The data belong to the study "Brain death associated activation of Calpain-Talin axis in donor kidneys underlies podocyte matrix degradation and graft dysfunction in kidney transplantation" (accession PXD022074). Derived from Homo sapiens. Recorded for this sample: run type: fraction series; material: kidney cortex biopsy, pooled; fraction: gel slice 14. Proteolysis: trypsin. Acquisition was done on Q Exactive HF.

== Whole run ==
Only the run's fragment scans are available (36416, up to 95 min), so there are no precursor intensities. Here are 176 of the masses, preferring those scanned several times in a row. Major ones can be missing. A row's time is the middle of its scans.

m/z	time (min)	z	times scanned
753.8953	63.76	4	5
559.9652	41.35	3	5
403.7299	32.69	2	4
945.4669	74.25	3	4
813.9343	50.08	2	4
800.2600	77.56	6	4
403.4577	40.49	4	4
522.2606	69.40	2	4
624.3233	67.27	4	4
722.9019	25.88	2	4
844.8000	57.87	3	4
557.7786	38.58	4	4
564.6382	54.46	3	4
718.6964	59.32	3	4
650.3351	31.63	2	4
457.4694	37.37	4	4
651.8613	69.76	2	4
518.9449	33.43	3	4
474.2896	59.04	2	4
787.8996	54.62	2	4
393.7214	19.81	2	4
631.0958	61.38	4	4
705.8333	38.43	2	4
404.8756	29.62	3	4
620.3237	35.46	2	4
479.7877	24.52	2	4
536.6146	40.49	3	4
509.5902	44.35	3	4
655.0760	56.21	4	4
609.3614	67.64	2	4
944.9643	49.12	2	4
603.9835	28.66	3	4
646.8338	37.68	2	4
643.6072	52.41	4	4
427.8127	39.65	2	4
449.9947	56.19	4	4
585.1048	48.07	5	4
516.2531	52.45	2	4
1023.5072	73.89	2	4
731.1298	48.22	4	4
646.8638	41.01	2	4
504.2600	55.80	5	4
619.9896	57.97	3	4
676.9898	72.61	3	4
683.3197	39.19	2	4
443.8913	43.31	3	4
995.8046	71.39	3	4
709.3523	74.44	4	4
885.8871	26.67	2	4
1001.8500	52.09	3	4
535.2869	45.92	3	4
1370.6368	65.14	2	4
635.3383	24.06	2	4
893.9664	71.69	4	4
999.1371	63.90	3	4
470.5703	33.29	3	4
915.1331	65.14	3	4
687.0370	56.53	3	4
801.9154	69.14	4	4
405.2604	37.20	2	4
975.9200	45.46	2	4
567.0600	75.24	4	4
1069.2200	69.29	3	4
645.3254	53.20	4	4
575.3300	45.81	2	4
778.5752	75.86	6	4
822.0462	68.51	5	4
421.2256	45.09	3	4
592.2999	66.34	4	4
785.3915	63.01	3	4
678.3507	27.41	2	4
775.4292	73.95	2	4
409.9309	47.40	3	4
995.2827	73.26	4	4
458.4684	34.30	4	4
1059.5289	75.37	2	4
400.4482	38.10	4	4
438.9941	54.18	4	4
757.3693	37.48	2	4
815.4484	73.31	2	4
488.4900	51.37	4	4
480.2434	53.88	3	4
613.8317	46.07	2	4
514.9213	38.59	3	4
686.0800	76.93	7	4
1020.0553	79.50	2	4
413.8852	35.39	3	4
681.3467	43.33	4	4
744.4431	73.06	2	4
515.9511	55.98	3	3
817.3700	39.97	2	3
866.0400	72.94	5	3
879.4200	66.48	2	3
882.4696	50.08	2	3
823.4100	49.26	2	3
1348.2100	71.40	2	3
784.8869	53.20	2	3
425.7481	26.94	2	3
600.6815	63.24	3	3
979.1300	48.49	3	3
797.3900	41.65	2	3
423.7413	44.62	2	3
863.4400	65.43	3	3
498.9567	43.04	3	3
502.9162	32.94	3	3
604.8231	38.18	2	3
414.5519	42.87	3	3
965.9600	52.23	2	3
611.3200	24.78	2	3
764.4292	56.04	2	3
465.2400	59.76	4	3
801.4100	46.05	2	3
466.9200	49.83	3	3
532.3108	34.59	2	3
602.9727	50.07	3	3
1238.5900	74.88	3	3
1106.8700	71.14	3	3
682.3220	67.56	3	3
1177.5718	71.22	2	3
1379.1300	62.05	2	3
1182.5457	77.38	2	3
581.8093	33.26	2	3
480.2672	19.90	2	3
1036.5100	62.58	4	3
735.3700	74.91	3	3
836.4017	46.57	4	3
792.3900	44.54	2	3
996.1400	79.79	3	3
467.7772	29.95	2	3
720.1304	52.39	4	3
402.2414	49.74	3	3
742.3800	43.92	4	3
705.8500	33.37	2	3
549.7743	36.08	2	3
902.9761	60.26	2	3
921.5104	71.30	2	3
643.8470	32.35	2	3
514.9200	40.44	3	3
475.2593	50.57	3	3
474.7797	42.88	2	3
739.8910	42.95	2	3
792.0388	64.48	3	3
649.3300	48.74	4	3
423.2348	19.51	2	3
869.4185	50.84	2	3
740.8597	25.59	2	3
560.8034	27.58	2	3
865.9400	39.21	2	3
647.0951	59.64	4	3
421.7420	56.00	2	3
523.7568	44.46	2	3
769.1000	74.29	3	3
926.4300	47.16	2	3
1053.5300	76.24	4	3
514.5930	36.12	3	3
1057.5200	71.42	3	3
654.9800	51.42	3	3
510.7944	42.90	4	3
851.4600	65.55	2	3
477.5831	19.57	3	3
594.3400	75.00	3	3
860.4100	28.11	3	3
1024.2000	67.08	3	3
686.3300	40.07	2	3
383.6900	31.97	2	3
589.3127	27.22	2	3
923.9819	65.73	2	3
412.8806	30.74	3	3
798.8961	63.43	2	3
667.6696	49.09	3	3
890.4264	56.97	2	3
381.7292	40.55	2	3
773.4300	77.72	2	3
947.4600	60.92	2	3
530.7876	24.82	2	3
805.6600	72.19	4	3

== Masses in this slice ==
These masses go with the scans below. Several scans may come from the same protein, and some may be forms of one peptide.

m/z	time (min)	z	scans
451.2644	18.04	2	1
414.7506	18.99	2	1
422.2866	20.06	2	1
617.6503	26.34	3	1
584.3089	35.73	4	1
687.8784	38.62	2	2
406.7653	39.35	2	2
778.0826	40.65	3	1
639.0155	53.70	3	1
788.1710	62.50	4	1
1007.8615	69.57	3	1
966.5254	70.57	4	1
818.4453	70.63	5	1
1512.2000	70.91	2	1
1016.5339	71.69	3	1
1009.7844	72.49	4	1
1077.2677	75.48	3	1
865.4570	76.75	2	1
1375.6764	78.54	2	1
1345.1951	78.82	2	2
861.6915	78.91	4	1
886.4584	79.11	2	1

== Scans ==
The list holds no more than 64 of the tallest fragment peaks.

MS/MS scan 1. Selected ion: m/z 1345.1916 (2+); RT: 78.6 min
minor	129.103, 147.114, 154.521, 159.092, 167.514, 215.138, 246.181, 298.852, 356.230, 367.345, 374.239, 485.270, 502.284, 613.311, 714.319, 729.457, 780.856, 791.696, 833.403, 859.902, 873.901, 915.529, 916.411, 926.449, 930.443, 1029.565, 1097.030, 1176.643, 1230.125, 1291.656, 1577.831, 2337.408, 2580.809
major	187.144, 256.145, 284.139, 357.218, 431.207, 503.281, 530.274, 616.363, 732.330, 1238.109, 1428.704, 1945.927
Leading candidate: TIPWFVSDTTIHDFNWLIEQVK (prob. 99%)
Fragment assignments:
  129.103 y1-H2O
  147.114 y1
  159.092 imm. W
  187.144 a2
  215.138 b2
  246.181 y2
  256.145 internal-PW-CO
  284.139 internal-PW
  356.230 y3-H2O
  357.218 y3-NH3
  374.239 y3
  431.207 internal-PWF
  485.270 y4-H2O
  503.281 y4
  530.274 internal-PWFV
  616.363 y5
  729.457 y6
  732.330 internal-PWFVSD
  915.529 y7
  1029.565 y8
  1176.643 y9
  1238.109 y20 2+
  1291.656 y10
  1428.704 y11
  1945.927 y16

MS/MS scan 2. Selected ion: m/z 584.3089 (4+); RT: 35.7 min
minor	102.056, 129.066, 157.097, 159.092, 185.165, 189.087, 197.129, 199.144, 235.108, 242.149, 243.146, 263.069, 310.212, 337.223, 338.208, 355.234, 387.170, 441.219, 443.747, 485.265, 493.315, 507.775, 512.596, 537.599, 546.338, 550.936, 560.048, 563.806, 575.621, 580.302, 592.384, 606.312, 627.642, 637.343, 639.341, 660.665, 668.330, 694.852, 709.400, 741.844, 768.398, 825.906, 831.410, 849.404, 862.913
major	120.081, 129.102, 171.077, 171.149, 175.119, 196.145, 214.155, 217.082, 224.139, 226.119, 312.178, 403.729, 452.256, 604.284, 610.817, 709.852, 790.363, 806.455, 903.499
Leading candidate: QLIVGVNKM(+15.99)DSTEPPYSQK(+28.03)R (prob. 85%)
Fragment assignments:
  102.056 imm. E
  129.102 internal-VG-CO
  157.097 internal-VG
  171.077 internal-ST-H2O
  175.119 y1
  189.087 internal-ST
  214.155 a2
  224.139 b2-H2O
  242.149 b2
  243.146 internal-NK
  263.069 internal-M(+15.99)D
  337.223 b3-H2O
  338.208 b3-NH3
  355.234 b3
  403.729 y6 2+
  443.747 y7-NH3 2+
  452.256 y7 2+
  493.315 b5-H2O
  507.775 y8-H2O 2+
  537.599 y13 3+
  546.338 y4
  575.621 y14 3+
  592.384 b6-H2O
  610.817 y10 2+
  627.642 y16 3+
  660.665 y17 3+
  668.330 y11 2+
  709.400 y5
  709.852 y12-CH4SO 2+
  741.844 y12 2+
  806.455 y6
  862.913 y14 2+
  903.499 y7

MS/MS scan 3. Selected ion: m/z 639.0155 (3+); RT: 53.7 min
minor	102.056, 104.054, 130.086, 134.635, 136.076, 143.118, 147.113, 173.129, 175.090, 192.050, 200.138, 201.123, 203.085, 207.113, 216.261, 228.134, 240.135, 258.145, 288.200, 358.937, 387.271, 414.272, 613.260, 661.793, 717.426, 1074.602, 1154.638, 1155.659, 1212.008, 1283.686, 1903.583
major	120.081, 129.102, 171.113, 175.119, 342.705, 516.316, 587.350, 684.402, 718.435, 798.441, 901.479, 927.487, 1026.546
Leading candidate: LGSFNLEKVENPAEVIR (prob. 99%)
Fragment assignments:
  102.056 imm. E
  120.081 imm. F
  143.118 a2
  171.113 b2
  175.119 y1
  200.138 internal-NL-CO
  228.134 internal-NL
  240.135 b3-H2O
  258.145 b3
  288.200 y2
  342.705 y6 2+
  387.271 y3
  516.316 y4
  587.350 y5
  684.402 y6
  798.441 y7
  901.479 y16 2+
  927.487 y8
  1026.546 y9
  1154.638 y10
  1283.686 y11

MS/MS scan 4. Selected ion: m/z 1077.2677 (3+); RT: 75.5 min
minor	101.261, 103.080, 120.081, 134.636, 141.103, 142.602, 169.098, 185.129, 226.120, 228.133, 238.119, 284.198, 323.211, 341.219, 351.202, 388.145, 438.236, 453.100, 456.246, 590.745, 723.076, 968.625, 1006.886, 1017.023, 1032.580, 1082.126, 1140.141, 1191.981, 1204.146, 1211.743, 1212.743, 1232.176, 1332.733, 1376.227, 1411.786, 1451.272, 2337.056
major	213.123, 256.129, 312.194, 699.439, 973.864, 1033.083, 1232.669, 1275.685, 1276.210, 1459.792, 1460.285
Leading candidate: (+42.01)-AVVPASLSGQDVGSFAYLTIKDRIPQILTK (prob. 90%)
Fragment assignments:
  120.081 imm. F
  141.103 internal-PA-CO
  169.098 internal-PA
  185.129 a2
  213.123 b2
  226.120 internal-PQ
  238.119 internal-PAS-H2O
  256.129 internal-PAS
  284.198 a3
  312.194 b3
  341.219 y6-H2O 2+
  388.145 internal-SGQD
  456.246 internal-PASLS
  699.439 y6
  968.625 y8
  1032.580 y18 2+
  1082.126 y19 2+
  1211.743 y10
  1212.743 y10 isotope
  1232.176 y22 2+
  1275.685 y23 2+
  1451.272 y27-NH3 2+
  1459.792 y27 2+
  1460.285 y27 2+ isotope

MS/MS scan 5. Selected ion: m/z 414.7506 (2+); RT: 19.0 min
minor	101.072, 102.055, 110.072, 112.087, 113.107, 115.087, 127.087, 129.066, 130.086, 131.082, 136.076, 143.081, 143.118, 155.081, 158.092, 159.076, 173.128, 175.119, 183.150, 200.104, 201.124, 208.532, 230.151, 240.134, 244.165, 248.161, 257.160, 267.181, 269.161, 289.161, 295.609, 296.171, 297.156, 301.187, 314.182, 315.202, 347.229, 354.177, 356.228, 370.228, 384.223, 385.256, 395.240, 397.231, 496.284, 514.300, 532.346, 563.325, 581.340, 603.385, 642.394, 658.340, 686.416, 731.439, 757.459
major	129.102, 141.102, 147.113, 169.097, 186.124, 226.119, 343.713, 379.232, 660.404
Leading candidate: no confident match

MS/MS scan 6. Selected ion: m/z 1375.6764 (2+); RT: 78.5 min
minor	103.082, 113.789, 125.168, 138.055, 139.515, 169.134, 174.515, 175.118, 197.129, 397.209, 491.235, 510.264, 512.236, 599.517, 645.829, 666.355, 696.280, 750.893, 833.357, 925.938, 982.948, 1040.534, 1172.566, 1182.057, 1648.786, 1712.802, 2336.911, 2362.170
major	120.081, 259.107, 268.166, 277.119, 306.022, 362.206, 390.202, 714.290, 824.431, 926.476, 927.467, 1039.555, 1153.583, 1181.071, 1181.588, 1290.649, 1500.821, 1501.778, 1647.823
Leading candidate: (+42.01)-SFIPVAEDSDFPIHNLPYGVFSTR (prob. 90%)
Fragment assignments:
  120.081 imm. F
  169.134 internal-PV-CO
  175.118 y1
  197.129 internal-PV
  259.107 b2-H2O
  268.166 internal-PVA
  277.119 b2
  362.206 a3
  390.202 b3
  397.209 internal-PVAE
  510.264 y4
  512.236 internal-PVAED
  666.355 y6
  750.893 y13 2+
  824.431 y14 2+
  926.476 y8
  1039.555 y9
  1153.583 y10
  1172.566 y21-NH3 2+
  1181.071 y21 2+
  1290.649 y11

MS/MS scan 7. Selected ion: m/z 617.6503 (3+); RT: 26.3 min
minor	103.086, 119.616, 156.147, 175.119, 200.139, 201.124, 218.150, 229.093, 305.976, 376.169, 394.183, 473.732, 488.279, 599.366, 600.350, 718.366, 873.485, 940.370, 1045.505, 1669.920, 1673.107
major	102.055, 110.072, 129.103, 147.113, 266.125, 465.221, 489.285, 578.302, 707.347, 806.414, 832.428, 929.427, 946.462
Leading candidate: HQQALEVVNNNEEKAK (prob. 99%)
Fragment assignments:
  102.055 imm. E
  110.072 imm. H
  129.103 y1-H2O
  147.113 y1
  200.139 y2-H2O
  201.124 y2-NH3
  218.150 y2
  229.093 internal-NN
  266.125 b2
  376.169 b3-H2O
  394.183 b3
  465.221 b4
  473.732 y8 2+
  578.302 b5
  707.347 b6
  718.366 y6
  806.414 b7
  929.427 y8-NH3
  946.462 y8

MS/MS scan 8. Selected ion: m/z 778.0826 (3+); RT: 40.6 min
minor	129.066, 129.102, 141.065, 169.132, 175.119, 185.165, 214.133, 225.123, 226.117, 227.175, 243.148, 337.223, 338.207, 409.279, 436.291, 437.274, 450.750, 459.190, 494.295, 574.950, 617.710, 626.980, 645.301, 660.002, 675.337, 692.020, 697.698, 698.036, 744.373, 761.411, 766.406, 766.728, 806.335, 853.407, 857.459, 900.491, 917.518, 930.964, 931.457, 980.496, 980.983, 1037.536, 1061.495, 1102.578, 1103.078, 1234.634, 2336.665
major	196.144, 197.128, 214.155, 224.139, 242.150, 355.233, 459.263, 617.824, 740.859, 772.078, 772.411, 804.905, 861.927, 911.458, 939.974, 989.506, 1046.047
Relative to scan 2, the neutral mass is about 1.98 Da lighter. Shared peaks include that scan's b2, b3 and y1. Shifted by that mass, divided by the ion's charge: that scan's y12 2+ to 740.859, y14 2+ to 861.927, y17 3+ to 660.002.
Leading candidate: QLIVGVNKMDSTEPPYSQK(+42.05)R (prob. 80%)
Fragment assignments:
  175.119 y1
  214.155 a2
  224.139 b2-H2O
  225.123 b2-NH3
  227.175 internal-LI
  242.150 b2
  337.223 b3-H2O
  338.207 b3-NH3
  355.233 b3
  436.291 b4-H2O
  437.274 b4-NH3
  450.750 y7-NH3 2+
  459.263 y7 2+
  494.295 b5-NH3
  617.824 y10 2+
  660.002 y17 3+
  675.337 y11 2+
  697.698 y18 3+
  698.036 y18 3+ isotope
  740.859 y12 2+
  772.078 parent-H2O 3+
  772.411 parent-NH3 3+
  804.905 y13 2+
  853.407 y14-NH3 2+
  861.927 y14 2+
  900.491 y7-NH3
  911.458 y15 2+
  917.518 y7
  930.964 y16-H2O 2+
  931.457 y16-NH3 2+
  939.974 y16 2+
  980.496 y17-H2O 2+
  980.983 y17-NH3 2+
  989.506 y17 2+
  1037.536 y18-NH3 2+
  1046.047 y18 2+
  1234.634 y10

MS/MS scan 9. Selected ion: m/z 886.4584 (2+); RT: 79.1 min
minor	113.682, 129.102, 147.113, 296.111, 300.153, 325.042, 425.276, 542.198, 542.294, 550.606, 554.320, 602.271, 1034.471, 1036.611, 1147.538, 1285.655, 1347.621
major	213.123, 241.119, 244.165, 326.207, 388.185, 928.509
Leading candidate: (+42.01)-IGLVEALC(+57.02)GFQFTFK (prob. 85%)
Fragment assignments:
  129.102 y1-H2O
  147.113 y1
  213.123 b2
  300.153 internal-VEA
  326.207 b3
  425.276 b4
  542.294 y4
  554.320 b5
  1034.471 y8
  1347.621 y11

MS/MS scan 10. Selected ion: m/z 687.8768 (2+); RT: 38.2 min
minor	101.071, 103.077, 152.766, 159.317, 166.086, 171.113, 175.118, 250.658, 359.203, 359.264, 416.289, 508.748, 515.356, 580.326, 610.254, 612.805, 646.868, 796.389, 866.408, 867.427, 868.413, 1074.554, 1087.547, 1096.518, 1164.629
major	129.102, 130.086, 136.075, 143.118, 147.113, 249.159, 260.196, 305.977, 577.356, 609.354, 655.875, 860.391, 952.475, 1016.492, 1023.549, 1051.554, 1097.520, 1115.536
Leading candidate: (+42.01)-DM(+15.99)RQTVAVGVIK (prob. 85%)
Fragment assignments:
  101.071 imm. Q
  129.102 y1-H2O
  130.086 y1-NH3
  147.113 y1
  260.196 y2
  359.264 y3
  416.289 y4
  508.748 b9 2+
  515.356 y5
  577.356 y11-CH4SO 2+
  609.354 y11 2+
  655.875 parent-CH4SO 2+
  796.389 b7-CH4SO
  860.391 b7
  1016.492 b9
  1051.554 b10-CH4SO
  1115.536 b10
  1164.629 b11-CH4SO

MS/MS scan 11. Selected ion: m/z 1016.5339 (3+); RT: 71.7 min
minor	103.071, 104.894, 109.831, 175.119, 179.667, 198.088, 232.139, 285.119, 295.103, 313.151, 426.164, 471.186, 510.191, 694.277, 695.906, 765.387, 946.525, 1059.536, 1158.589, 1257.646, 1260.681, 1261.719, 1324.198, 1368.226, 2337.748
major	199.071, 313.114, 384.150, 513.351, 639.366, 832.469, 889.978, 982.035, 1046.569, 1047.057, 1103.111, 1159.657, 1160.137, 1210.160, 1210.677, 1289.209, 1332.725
Leading candidate: (+26.02)-DGNASGTTLLEALDC(+57.02)ILPPTRPTDKPLR (prob. 90%)
Fragment assignments:
  175.119 y1
  199.071 b2
  285.119 a3
  295.103 b3-H2O
  313.114 b3
  384.150 b4
  471.186 b5
  510.191 b6-H2O
  513.351 y4
  639.366 y11 2+
  695.906 y12 2+
  832.469 y14 2+
  889.978 y15 2+
  946.525 y16 2+
  982.035 y17 2+
  1046.569 y18 2+
  1103.111 y19 2+
  1159.657 y20 2+
  1210.160 y21 2+
  1260.681 y22 2+
  1289.209 y23 2+
  1324.198 y24-NH3 2+
  1332.725 y24 2+
  1368.226 y25 2+

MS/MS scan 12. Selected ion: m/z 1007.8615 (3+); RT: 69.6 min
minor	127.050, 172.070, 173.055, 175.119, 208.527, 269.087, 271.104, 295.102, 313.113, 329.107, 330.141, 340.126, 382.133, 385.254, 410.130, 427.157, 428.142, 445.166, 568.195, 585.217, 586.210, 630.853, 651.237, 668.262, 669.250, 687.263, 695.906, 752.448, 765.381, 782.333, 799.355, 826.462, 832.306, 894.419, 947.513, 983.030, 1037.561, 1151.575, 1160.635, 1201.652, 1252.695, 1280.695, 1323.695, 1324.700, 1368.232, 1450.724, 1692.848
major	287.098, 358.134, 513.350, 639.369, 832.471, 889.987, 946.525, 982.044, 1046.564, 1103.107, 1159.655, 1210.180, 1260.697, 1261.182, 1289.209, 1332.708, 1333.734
Compared with scan 11, the neutral mass is about 26.02 Da lighter. Shared peaks include that scan's y18 2+, y19 2+, y20 2+, y21 2+, y22 2+, y23 2+, y24 2+ and y25 2+. Shifted by that mass: scan 11's b2 to 173.055, b3 to 287.098, b4 to 358.134, b5 to 445.166.
Leading candidate: DGNASGTTLLEALDC(+57.02)ILPPTRPTDKPLR (prob. 99%)
Fragment assignments:
  172.070 internal-GN
  173.055 b2
  175.119 y1
  269.087 b3-H2O
  287.098 b3
  330.141 a4
  340.126 b4-H2O
  358.134 b4
  385.254 y3
  427.157 b5-H2O
  428.142 b5-NH3
  445.166 b5
  513.350 y4
  585.217 b7-H2O
  586.210 b7-NH3
  630.853 y11-NH3 2+
  639.369 y11 2+
  687.263 b8-NH3
  695.906 y12 2+
  752.448 y13 2+
  799.355 b9-H2O
  832.471 y14 2+
  889.987 y15 2+
  946.525 y16 2+
  982.044 y17 2+
  1037.561 y18-H2O 2+
  1046.564 y18 2+
  1103.107 y19 2+
  1159.655 y20 2+
  1201.652 y21-NH3 2+
  1210.180 y21 2+
  1260.697 y22 2+
  1280.695 y23-NH3 2+
  1289.209 y23 2+
  1332.708 y24 2+
  1368.232 y25 2+

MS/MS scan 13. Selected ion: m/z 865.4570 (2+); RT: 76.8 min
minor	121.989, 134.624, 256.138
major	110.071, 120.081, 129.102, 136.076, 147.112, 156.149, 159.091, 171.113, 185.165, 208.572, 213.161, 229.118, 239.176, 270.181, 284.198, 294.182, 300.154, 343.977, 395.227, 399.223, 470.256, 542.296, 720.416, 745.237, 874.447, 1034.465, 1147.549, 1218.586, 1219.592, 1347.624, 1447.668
Against scan 9, this peptide measures about 42.00 Da lighter. The peaks in common include that scan's y1, y4, y8 and y11. Shifted by that mass: that scan's b3 to 284.198.
Leading candidate: IGLVEALC(+57.02)GFQFTFK (prob. 99%)
Fragment assignments:
  120.081 imm. F
  129.102 y1-H2O
  147.112 y1
  171.113 b2
  229.118 internal-VE
  270.181 internal-GLV
  284.198 b3
  294.182 y2
  300.154 internal-VEA
  395.227 y3
  399.223 internal-GLVE
  542.296 y4
  874.447 y7
  1034.465 y8
  1147.549 y9
  1218.586 y10
  1219.592 y10 isotope
  1347.624 y11

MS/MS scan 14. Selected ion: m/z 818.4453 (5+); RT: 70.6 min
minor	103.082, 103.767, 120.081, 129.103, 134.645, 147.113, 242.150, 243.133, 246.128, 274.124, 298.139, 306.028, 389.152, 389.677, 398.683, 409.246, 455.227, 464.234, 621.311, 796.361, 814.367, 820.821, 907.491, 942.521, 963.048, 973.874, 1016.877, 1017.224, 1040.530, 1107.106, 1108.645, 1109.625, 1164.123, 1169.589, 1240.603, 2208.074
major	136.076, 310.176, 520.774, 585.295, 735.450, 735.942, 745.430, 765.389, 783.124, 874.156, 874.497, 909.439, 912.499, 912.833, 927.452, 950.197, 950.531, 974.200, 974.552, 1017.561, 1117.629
Leading candidate: KD(-18.01)GNASGTTLLEALDC(+57.02)ILPPTRPTDKPLRLPLQDVYK (prob. 15%); alternatively KDGNASGT(-18.01)TLLEALDC(+57.02)ILPPTRPTDKPLRLPLQDVYK (prob. 10%); alternatively KDGNASGTT(-18.01)LLEALDC(+57.02)ILPPTRPTDKPLRLPLQDVYK (prob. 10%); alternatively KDGNAS(-18.01)GTTLLEALDC(+57.02)ILPPTRPTDKPLRLPLQDVYK (prob. 10%)
The doubt is over which residue is modified.
Fragment assignments under the best match:
  129.103 y1-H2O
  136.076 imm. Y
  147.113 y1
  242.150 internal-LQ
  243.133 internal-LE
  246.128 internal-C(+57.02)I-CO
  274.124 internal-C(+57.02)I
  310.176 y2
  389.152 internal-LDC(+57.02)
  398.683 b9-H2O 2+
  409.246 y3
  455.227 b10-H2O 2+
  464.234 b10 2+
  520.774 b11 2+
  585.295 b12 2+
  735.450 y12 2+
  745.430 y19 3+
  783.124 y20 3+
  796.361 b9-H2O
  814.367 b9
  820.821 y21 3+
  874.156 y22 3+
  874.497 y22 3+ isotope
  909.439 b10-H2O
  912.499 y23 3+
  912.833 y23 3+ isotope
  927.452 b10
  950.197 y24 3+
  950.531 y24 3+ isotope
  973.874 y25 3+
  1016.877 y26 3+
  1040.530 b11
  1108.645 y19-H2O 2+
  1117.629 y19 2+
  1169.589 b12
  1240.603 b13

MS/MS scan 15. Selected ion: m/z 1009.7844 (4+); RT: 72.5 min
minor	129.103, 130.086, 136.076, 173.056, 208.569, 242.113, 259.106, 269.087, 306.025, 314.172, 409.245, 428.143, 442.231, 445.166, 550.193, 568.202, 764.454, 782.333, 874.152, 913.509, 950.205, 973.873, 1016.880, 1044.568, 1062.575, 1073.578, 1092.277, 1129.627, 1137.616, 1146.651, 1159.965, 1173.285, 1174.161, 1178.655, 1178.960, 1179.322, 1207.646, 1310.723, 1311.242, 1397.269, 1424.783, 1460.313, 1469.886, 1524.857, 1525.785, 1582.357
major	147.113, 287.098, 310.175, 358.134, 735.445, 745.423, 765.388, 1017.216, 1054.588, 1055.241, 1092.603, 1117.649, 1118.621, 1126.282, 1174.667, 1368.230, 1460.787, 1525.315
Leading candidate: no reliable match

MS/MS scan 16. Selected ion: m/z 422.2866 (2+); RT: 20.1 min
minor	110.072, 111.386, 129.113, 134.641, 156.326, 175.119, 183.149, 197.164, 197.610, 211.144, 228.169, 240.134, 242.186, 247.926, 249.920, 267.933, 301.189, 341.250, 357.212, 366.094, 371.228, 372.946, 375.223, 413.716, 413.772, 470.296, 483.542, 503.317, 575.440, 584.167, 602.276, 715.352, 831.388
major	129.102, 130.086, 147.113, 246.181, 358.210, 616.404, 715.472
Leading candidate: KVIKEVK (prob. 99%)
Fragment assignments:
  129.102 y1-H2O
  130.086 y1-NH3
  147.113 y1
  211.144 b2-NH3
  228.169 b2
  246.181 y2
  341.250 b3
  357.212 y3-H2O
  371.228 internal-IKE
  375.223 y3
  413.772 parent-NH3 2+
  470.296 internal-VIKE
  503.317 y4
  616.404 y5
  715.472 y6

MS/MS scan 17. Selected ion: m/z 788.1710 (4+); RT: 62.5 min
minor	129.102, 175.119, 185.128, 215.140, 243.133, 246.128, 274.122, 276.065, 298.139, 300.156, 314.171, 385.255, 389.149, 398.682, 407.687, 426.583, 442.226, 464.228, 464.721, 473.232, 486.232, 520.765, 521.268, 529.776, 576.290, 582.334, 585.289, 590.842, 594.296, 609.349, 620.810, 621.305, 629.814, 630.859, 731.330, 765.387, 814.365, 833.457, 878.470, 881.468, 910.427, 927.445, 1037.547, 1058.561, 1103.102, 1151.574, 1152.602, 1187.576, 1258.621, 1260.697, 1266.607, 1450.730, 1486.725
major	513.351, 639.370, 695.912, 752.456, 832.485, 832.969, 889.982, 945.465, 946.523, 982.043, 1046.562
Relative to scan 12, the neutral mass is about 128.09 Da heavier. The peaks in common include scan 12's y12 2+, y13 2+, y15 2+, y16 2+, y17 2+, y18 2+, y19 2+ and y22 2+. Shifted by that mass: scan 12's b4 to 486.232 (b5 here).
Leading candidate: KDGNASGTTLLEALDC(+57.02)ILPPTRPTDKPLR (prob. 99%)
Fragment assignments:
  175.119 y1
  185.128 internal-AL
  215.140 internal-TL
  243.133 internal-LE
  246.128 internal-C(+57.02)I-CO
  274.122 internal-C(+57.02)I
  276.065 internal-DC(+57.02)
  300.156 internal-ALD
  314.171 internal-LEA
  385.255 y3
  389.149 internal-LDC(+57.02)
  407.687 b9-H2O 2+
  426.583 y11 3+
  442.226 internal-PTDK
  464.228 b10-H2O 2+
  464.721 b10-NH3 2+
  473.232 b10 2+
  486.232 b5
  513.351 y4
  520.765 b11-H2O 2+
  521.268 b11-NH3 2+
  529.776 b11 2+
  582.334 y10-NH3 2+
  585.289 b12-H2O 2+
  590.842 y10 2+
  594.296 b12 2+
  620.810 b13-H2O 2+
  621.305 b13-NH3 2+
  629.814 b13 2+
  630.859 y11-NH3 2+
  639.370 y11 2+
  695.912 y12 2+
  731.330 b8
  752.456 y13 2+
  814.365 b9-H2O
  881.468 y15-NH3 2+
  889.982 y15 2+
  927.445 b10-H2O
  945.465 b10
  946.523 y16 2+
  982.043 y17 2+
  1037.547 y18-H2O 2+
  1046.562 y18 2+
  1058.561 b11
  1103.102 y19 2+
  1187.576 b12
  1258.621 b13
  1260.697 y22 2+
  1486.725 b15

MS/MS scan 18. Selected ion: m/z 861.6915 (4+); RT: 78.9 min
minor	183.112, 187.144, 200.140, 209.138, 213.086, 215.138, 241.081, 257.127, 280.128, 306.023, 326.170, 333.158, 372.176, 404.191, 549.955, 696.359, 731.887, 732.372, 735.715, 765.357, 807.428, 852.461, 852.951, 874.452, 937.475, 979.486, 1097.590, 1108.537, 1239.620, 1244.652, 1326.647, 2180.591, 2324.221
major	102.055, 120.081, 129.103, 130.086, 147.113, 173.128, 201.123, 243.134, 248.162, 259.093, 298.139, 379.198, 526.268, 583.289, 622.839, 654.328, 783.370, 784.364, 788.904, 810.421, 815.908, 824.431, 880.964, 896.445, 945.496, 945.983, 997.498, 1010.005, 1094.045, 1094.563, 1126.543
Leading candidate: AKLDNNKELAFFANALEEVSIETIEAGFMTK (prob. 99%)
Fragment assignments:
  102.055 imm. E
  120.081 imm. F
  129.103 y1-H2O
  130.086 y1-NH3
  147.113 y1
  173.128 internal-SI-CO
  183.112 b2-NH3
  187.144 internal-TI-CO
  200.140 b2
  201.123 internal-SI
  215.138 internal-TI
  241.081 internal-EE-H2O
  243.134 internal-EL
  248.162 y2
  259.093 internal-EE
  333.158 internal-FAN
  372.176 internal-LEE
  379.198 y3
  404.191 internal-FANA
  526.268 y4
  549.955 b15 3+
  583.289 y5
  622.839 b11 2+
  654.328 y6
  696.359 b12 2+
  731.887 b13 2+
  735.715 b20 3+
  765.357 y7-H2O
  783.370 y7
  788.904 b14 2+
  815.908 b15-NH3 2+
  824.431 b15 2+
  880.964 b16 2+
  896.445 y8
  945.496 b17 2+
  979.486 y9-H2O
  997.498 y9
  1010.005 b18 2+
  1094.045 b20-H2O 2+
  1094.563 b20-NH3 2+
  1097.590 b10
  1108.537 y10-H2O
  1126.543 y10
  1239.620 y11
  1244.652 b11
  1326.647 y12

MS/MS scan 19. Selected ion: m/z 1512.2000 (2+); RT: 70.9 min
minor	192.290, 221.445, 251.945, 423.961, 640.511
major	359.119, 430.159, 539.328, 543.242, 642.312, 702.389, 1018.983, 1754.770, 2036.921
Leading candidate: (+27.99)-SGDAAIVDMVPGKPMC(+57.02)VESFSDYPPLGR (prob. 30%); alternatively S(+27.99)GDAAIVDMVPGKPMC(+57.02)VESFSDYPPLGR (prob. 5%)
The doubt is over which residue is modified.
Fragment assignments under the best match:
  359.119 b4
  430.159 b5
  539.328 y5
  543.242 b6
  642.312 b7
  702.389 y6
  1018.983 y18 2+
  1754.770 y15
  2036.921 y18

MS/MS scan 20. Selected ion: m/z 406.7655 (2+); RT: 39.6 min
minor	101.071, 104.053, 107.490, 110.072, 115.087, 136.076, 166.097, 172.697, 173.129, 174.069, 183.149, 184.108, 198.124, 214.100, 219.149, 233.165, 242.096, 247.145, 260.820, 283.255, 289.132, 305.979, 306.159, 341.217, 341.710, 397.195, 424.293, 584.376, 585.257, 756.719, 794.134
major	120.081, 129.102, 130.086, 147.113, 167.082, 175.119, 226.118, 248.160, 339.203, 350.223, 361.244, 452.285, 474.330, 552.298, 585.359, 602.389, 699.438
Leading candidate: IPQILTK (prob. 99%)
Fragment assignments:
  101.071 imm. Q
  129.102 y1-H2O
  130.086 y1-NH3
  147.113 y1
  183.149 a2
  198.124 internal-PQ-CO
  226.118 internal-PQ
  248.160 y2
  339.203 b3
  341.217 y6-H2O 2+
  341.710 y6-NH3 2+
  350.223 y6 2+
  361.244 y3
  424.293 a4
  452.285 b4
  474.330 y4
  584.376 y5-H2O
  585.359 y5-NH3
  602.389 y5
  699.438 y6

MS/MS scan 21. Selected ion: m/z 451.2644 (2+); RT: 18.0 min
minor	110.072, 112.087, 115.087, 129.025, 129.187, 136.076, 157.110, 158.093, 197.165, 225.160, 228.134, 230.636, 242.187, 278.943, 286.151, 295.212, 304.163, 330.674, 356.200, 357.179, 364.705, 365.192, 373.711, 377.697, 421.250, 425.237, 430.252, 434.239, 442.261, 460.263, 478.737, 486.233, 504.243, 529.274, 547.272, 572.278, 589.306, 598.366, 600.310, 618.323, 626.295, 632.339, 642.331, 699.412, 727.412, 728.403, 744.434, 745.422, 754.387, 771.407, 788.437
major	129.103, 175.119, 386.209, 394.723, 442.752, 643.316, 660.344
Leading candidate: LKAERER (prob. 99%)
Fragment assignments:
  112.087 imm. R-NH3
  157.110 y1-H2O
  158.093 y1-NH3
  175.119 y1
  225.160 b2-NH3
  242.187 b2
  286.151 y2-H2O
  295.212 b3-H2O
  304.163 y2
  330.674 y5 2+
  386.209 y6-NH3 2+
  394.723 y6 2+
  425.237 b4-NH3
  442.261 b4
  442.752 parent-NH3 2+
  460.263 y3
  486.233 internal-AERE
  572.278 y4-NH3
  589.306 y4
  598.366 b5
  642.331 y5-H2O
  643.316 y5-NH3
  660.344 y5
  699.412 a6
  727.412 b6
  771.407 y6-NH3
  788.437 y6

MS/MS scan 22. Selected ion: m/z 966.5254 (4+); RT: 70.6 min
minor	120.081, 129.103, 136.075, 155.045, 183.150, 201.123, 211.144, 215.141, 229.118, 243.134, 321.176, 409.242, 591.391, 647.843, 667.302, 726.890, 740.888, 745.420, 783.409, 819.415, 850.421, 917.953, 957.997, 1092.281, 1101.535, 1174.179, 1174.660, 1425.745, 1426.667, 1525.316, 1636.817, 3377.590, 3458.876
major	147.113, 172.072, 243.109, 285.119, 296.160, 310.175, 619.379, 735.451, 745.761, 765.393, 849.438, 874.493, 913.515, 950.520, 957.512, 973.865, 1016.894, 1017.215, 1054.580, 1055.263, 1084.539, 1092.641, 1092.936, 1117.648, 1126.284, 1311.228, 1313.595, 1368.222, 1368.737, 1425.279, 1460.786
Leading candidate: GNASGTTLLEALDC(+57.02)ILPPTRPTDKPLRLPLQDVYK (prob. 90%)
Fragment assignments:
  129.103 y1-H2O
  136.075 imm. Y
  147.113 y1
  155.045 b2-NH3
  172.072 b2
  243.109 b3
  296.160 internal-PPT
  310.175 y2
  409.242 y3
  735.451 y12 2+
  745.420 y19 3+
  973.865 y25 3+
  1016.894 y26 3+
  1054.580 y27 3+
  1092.281 y28 3+
  1117.648 y19 2+
  1174.179 y20 2+
  3458.876 y30-H2O

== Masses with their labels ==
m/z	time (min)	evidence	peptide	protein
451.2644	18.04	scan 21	LKAERER	EEF1A1 (or a close relative)
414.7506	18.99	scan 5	unknown	-
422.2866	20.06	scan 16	KVIKEVK	DNAJA2
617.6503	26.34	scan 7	HQQALEVVNNNEEKAK	SCRN3
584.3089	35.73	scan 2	QLIVGVNKM(+15.99)DSTEPPYSQK(+28.03)R	EEF1A1 (or a close relative)
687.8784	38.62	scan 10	(+42.01)-DM(+15.99)RQTVAVGVIK	EEF1A1 (or a close relative)
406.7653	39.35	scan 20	IPQILTK	ARMT1
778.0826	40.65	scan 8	QLIVGVNKMDSTEPPYSQK(+42.05)R (uncertain)	EEF1A1 (or a close relative), if the peptide is right
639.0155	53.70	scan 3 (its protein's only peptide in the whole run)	LGSFNLEKVENPAEVIR	XRCC4 (rests on one peptide)
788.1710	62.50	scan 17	KDGNASGTTLLEALDC(+57.02)ILPPTRPTDKPLR	EEF1A1 (or a close relative)
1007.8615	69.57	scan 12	DGNASGTTLLEALDC(+57.02)ILPPTRPTDKPLR	EEF1A1 (or a close relative)
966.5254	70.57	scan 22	GNASGTTLLEALDC(+57.02)ILPPTRPTDKPLRLPLQDVYK	EEF1A1 (or a close relative)
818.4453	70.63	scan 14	KD(-18.01)GNASGTTLLEALDC(+57.02)ILPPTRPTDKPLRLPLQDVYK (only a guess)	EEF1A1 (or a close relative), if the peptide is right
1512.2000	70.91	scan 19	(+27.99)-SGDAAIVDMVPGKPMC(+57.02)VESFSDYPPLGR (only a guess)	EEF1A1 (or a close relative), if the peptide is right
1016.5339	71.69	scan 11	(+26.02)-DGNASGTTLLEALDC(+57.02)ILPPTRPTDKPLR	EEF1A1 (or a close relative)
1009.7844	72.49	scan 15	unknown	-
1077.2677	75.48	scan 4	(+42.01)-AVVPASLSGQDVGSFAYLTIKDRIPQILTK	ARMT1
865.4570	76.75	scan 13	IGLVEALC(+57.02)GFQFTFK	DNAJA2
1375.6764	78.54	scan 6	(+42.01)-SFIPVAEDSDFPIHNLPYGVFSTR	FAH
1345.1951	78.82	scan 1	TIPWFVSDTTIHDFNWLIEQVK	ARMT1
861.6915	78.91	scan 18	AKLDNNKELAFFANALEEVSIETIEAGFMTK	IDH1
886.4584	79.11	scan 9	(+42.01)-IGLVEALC(+57.02)GFQFTFK	DNAJA2

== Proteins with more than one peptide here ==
- Scans 1, 4 and 20: 3 peptides of Damage-control phosphatase ARMT1 (ARMT1, Q9H993). These scans cover residues 2-31 and 284-305 of its 441 residues.
- Scans 2, 10, 11, 12, 17, 21 and 22: 6 peptides of Elongation factor 1-alpha 1 (EEF1A1, P68104). These scans cover residues 63-69, 147-166, 219-255 and 428-439 of its 462 residues. Each could also come from a close relative. Scans 8, 14 and 19 may belong here too.
- Scans 9, 13 and 16: 2 peptides of DnaJ homolog subfamily A member 2 (DNAJA2, O60884). These scans cover residues 209-215 and 273-287 of its 412 residues.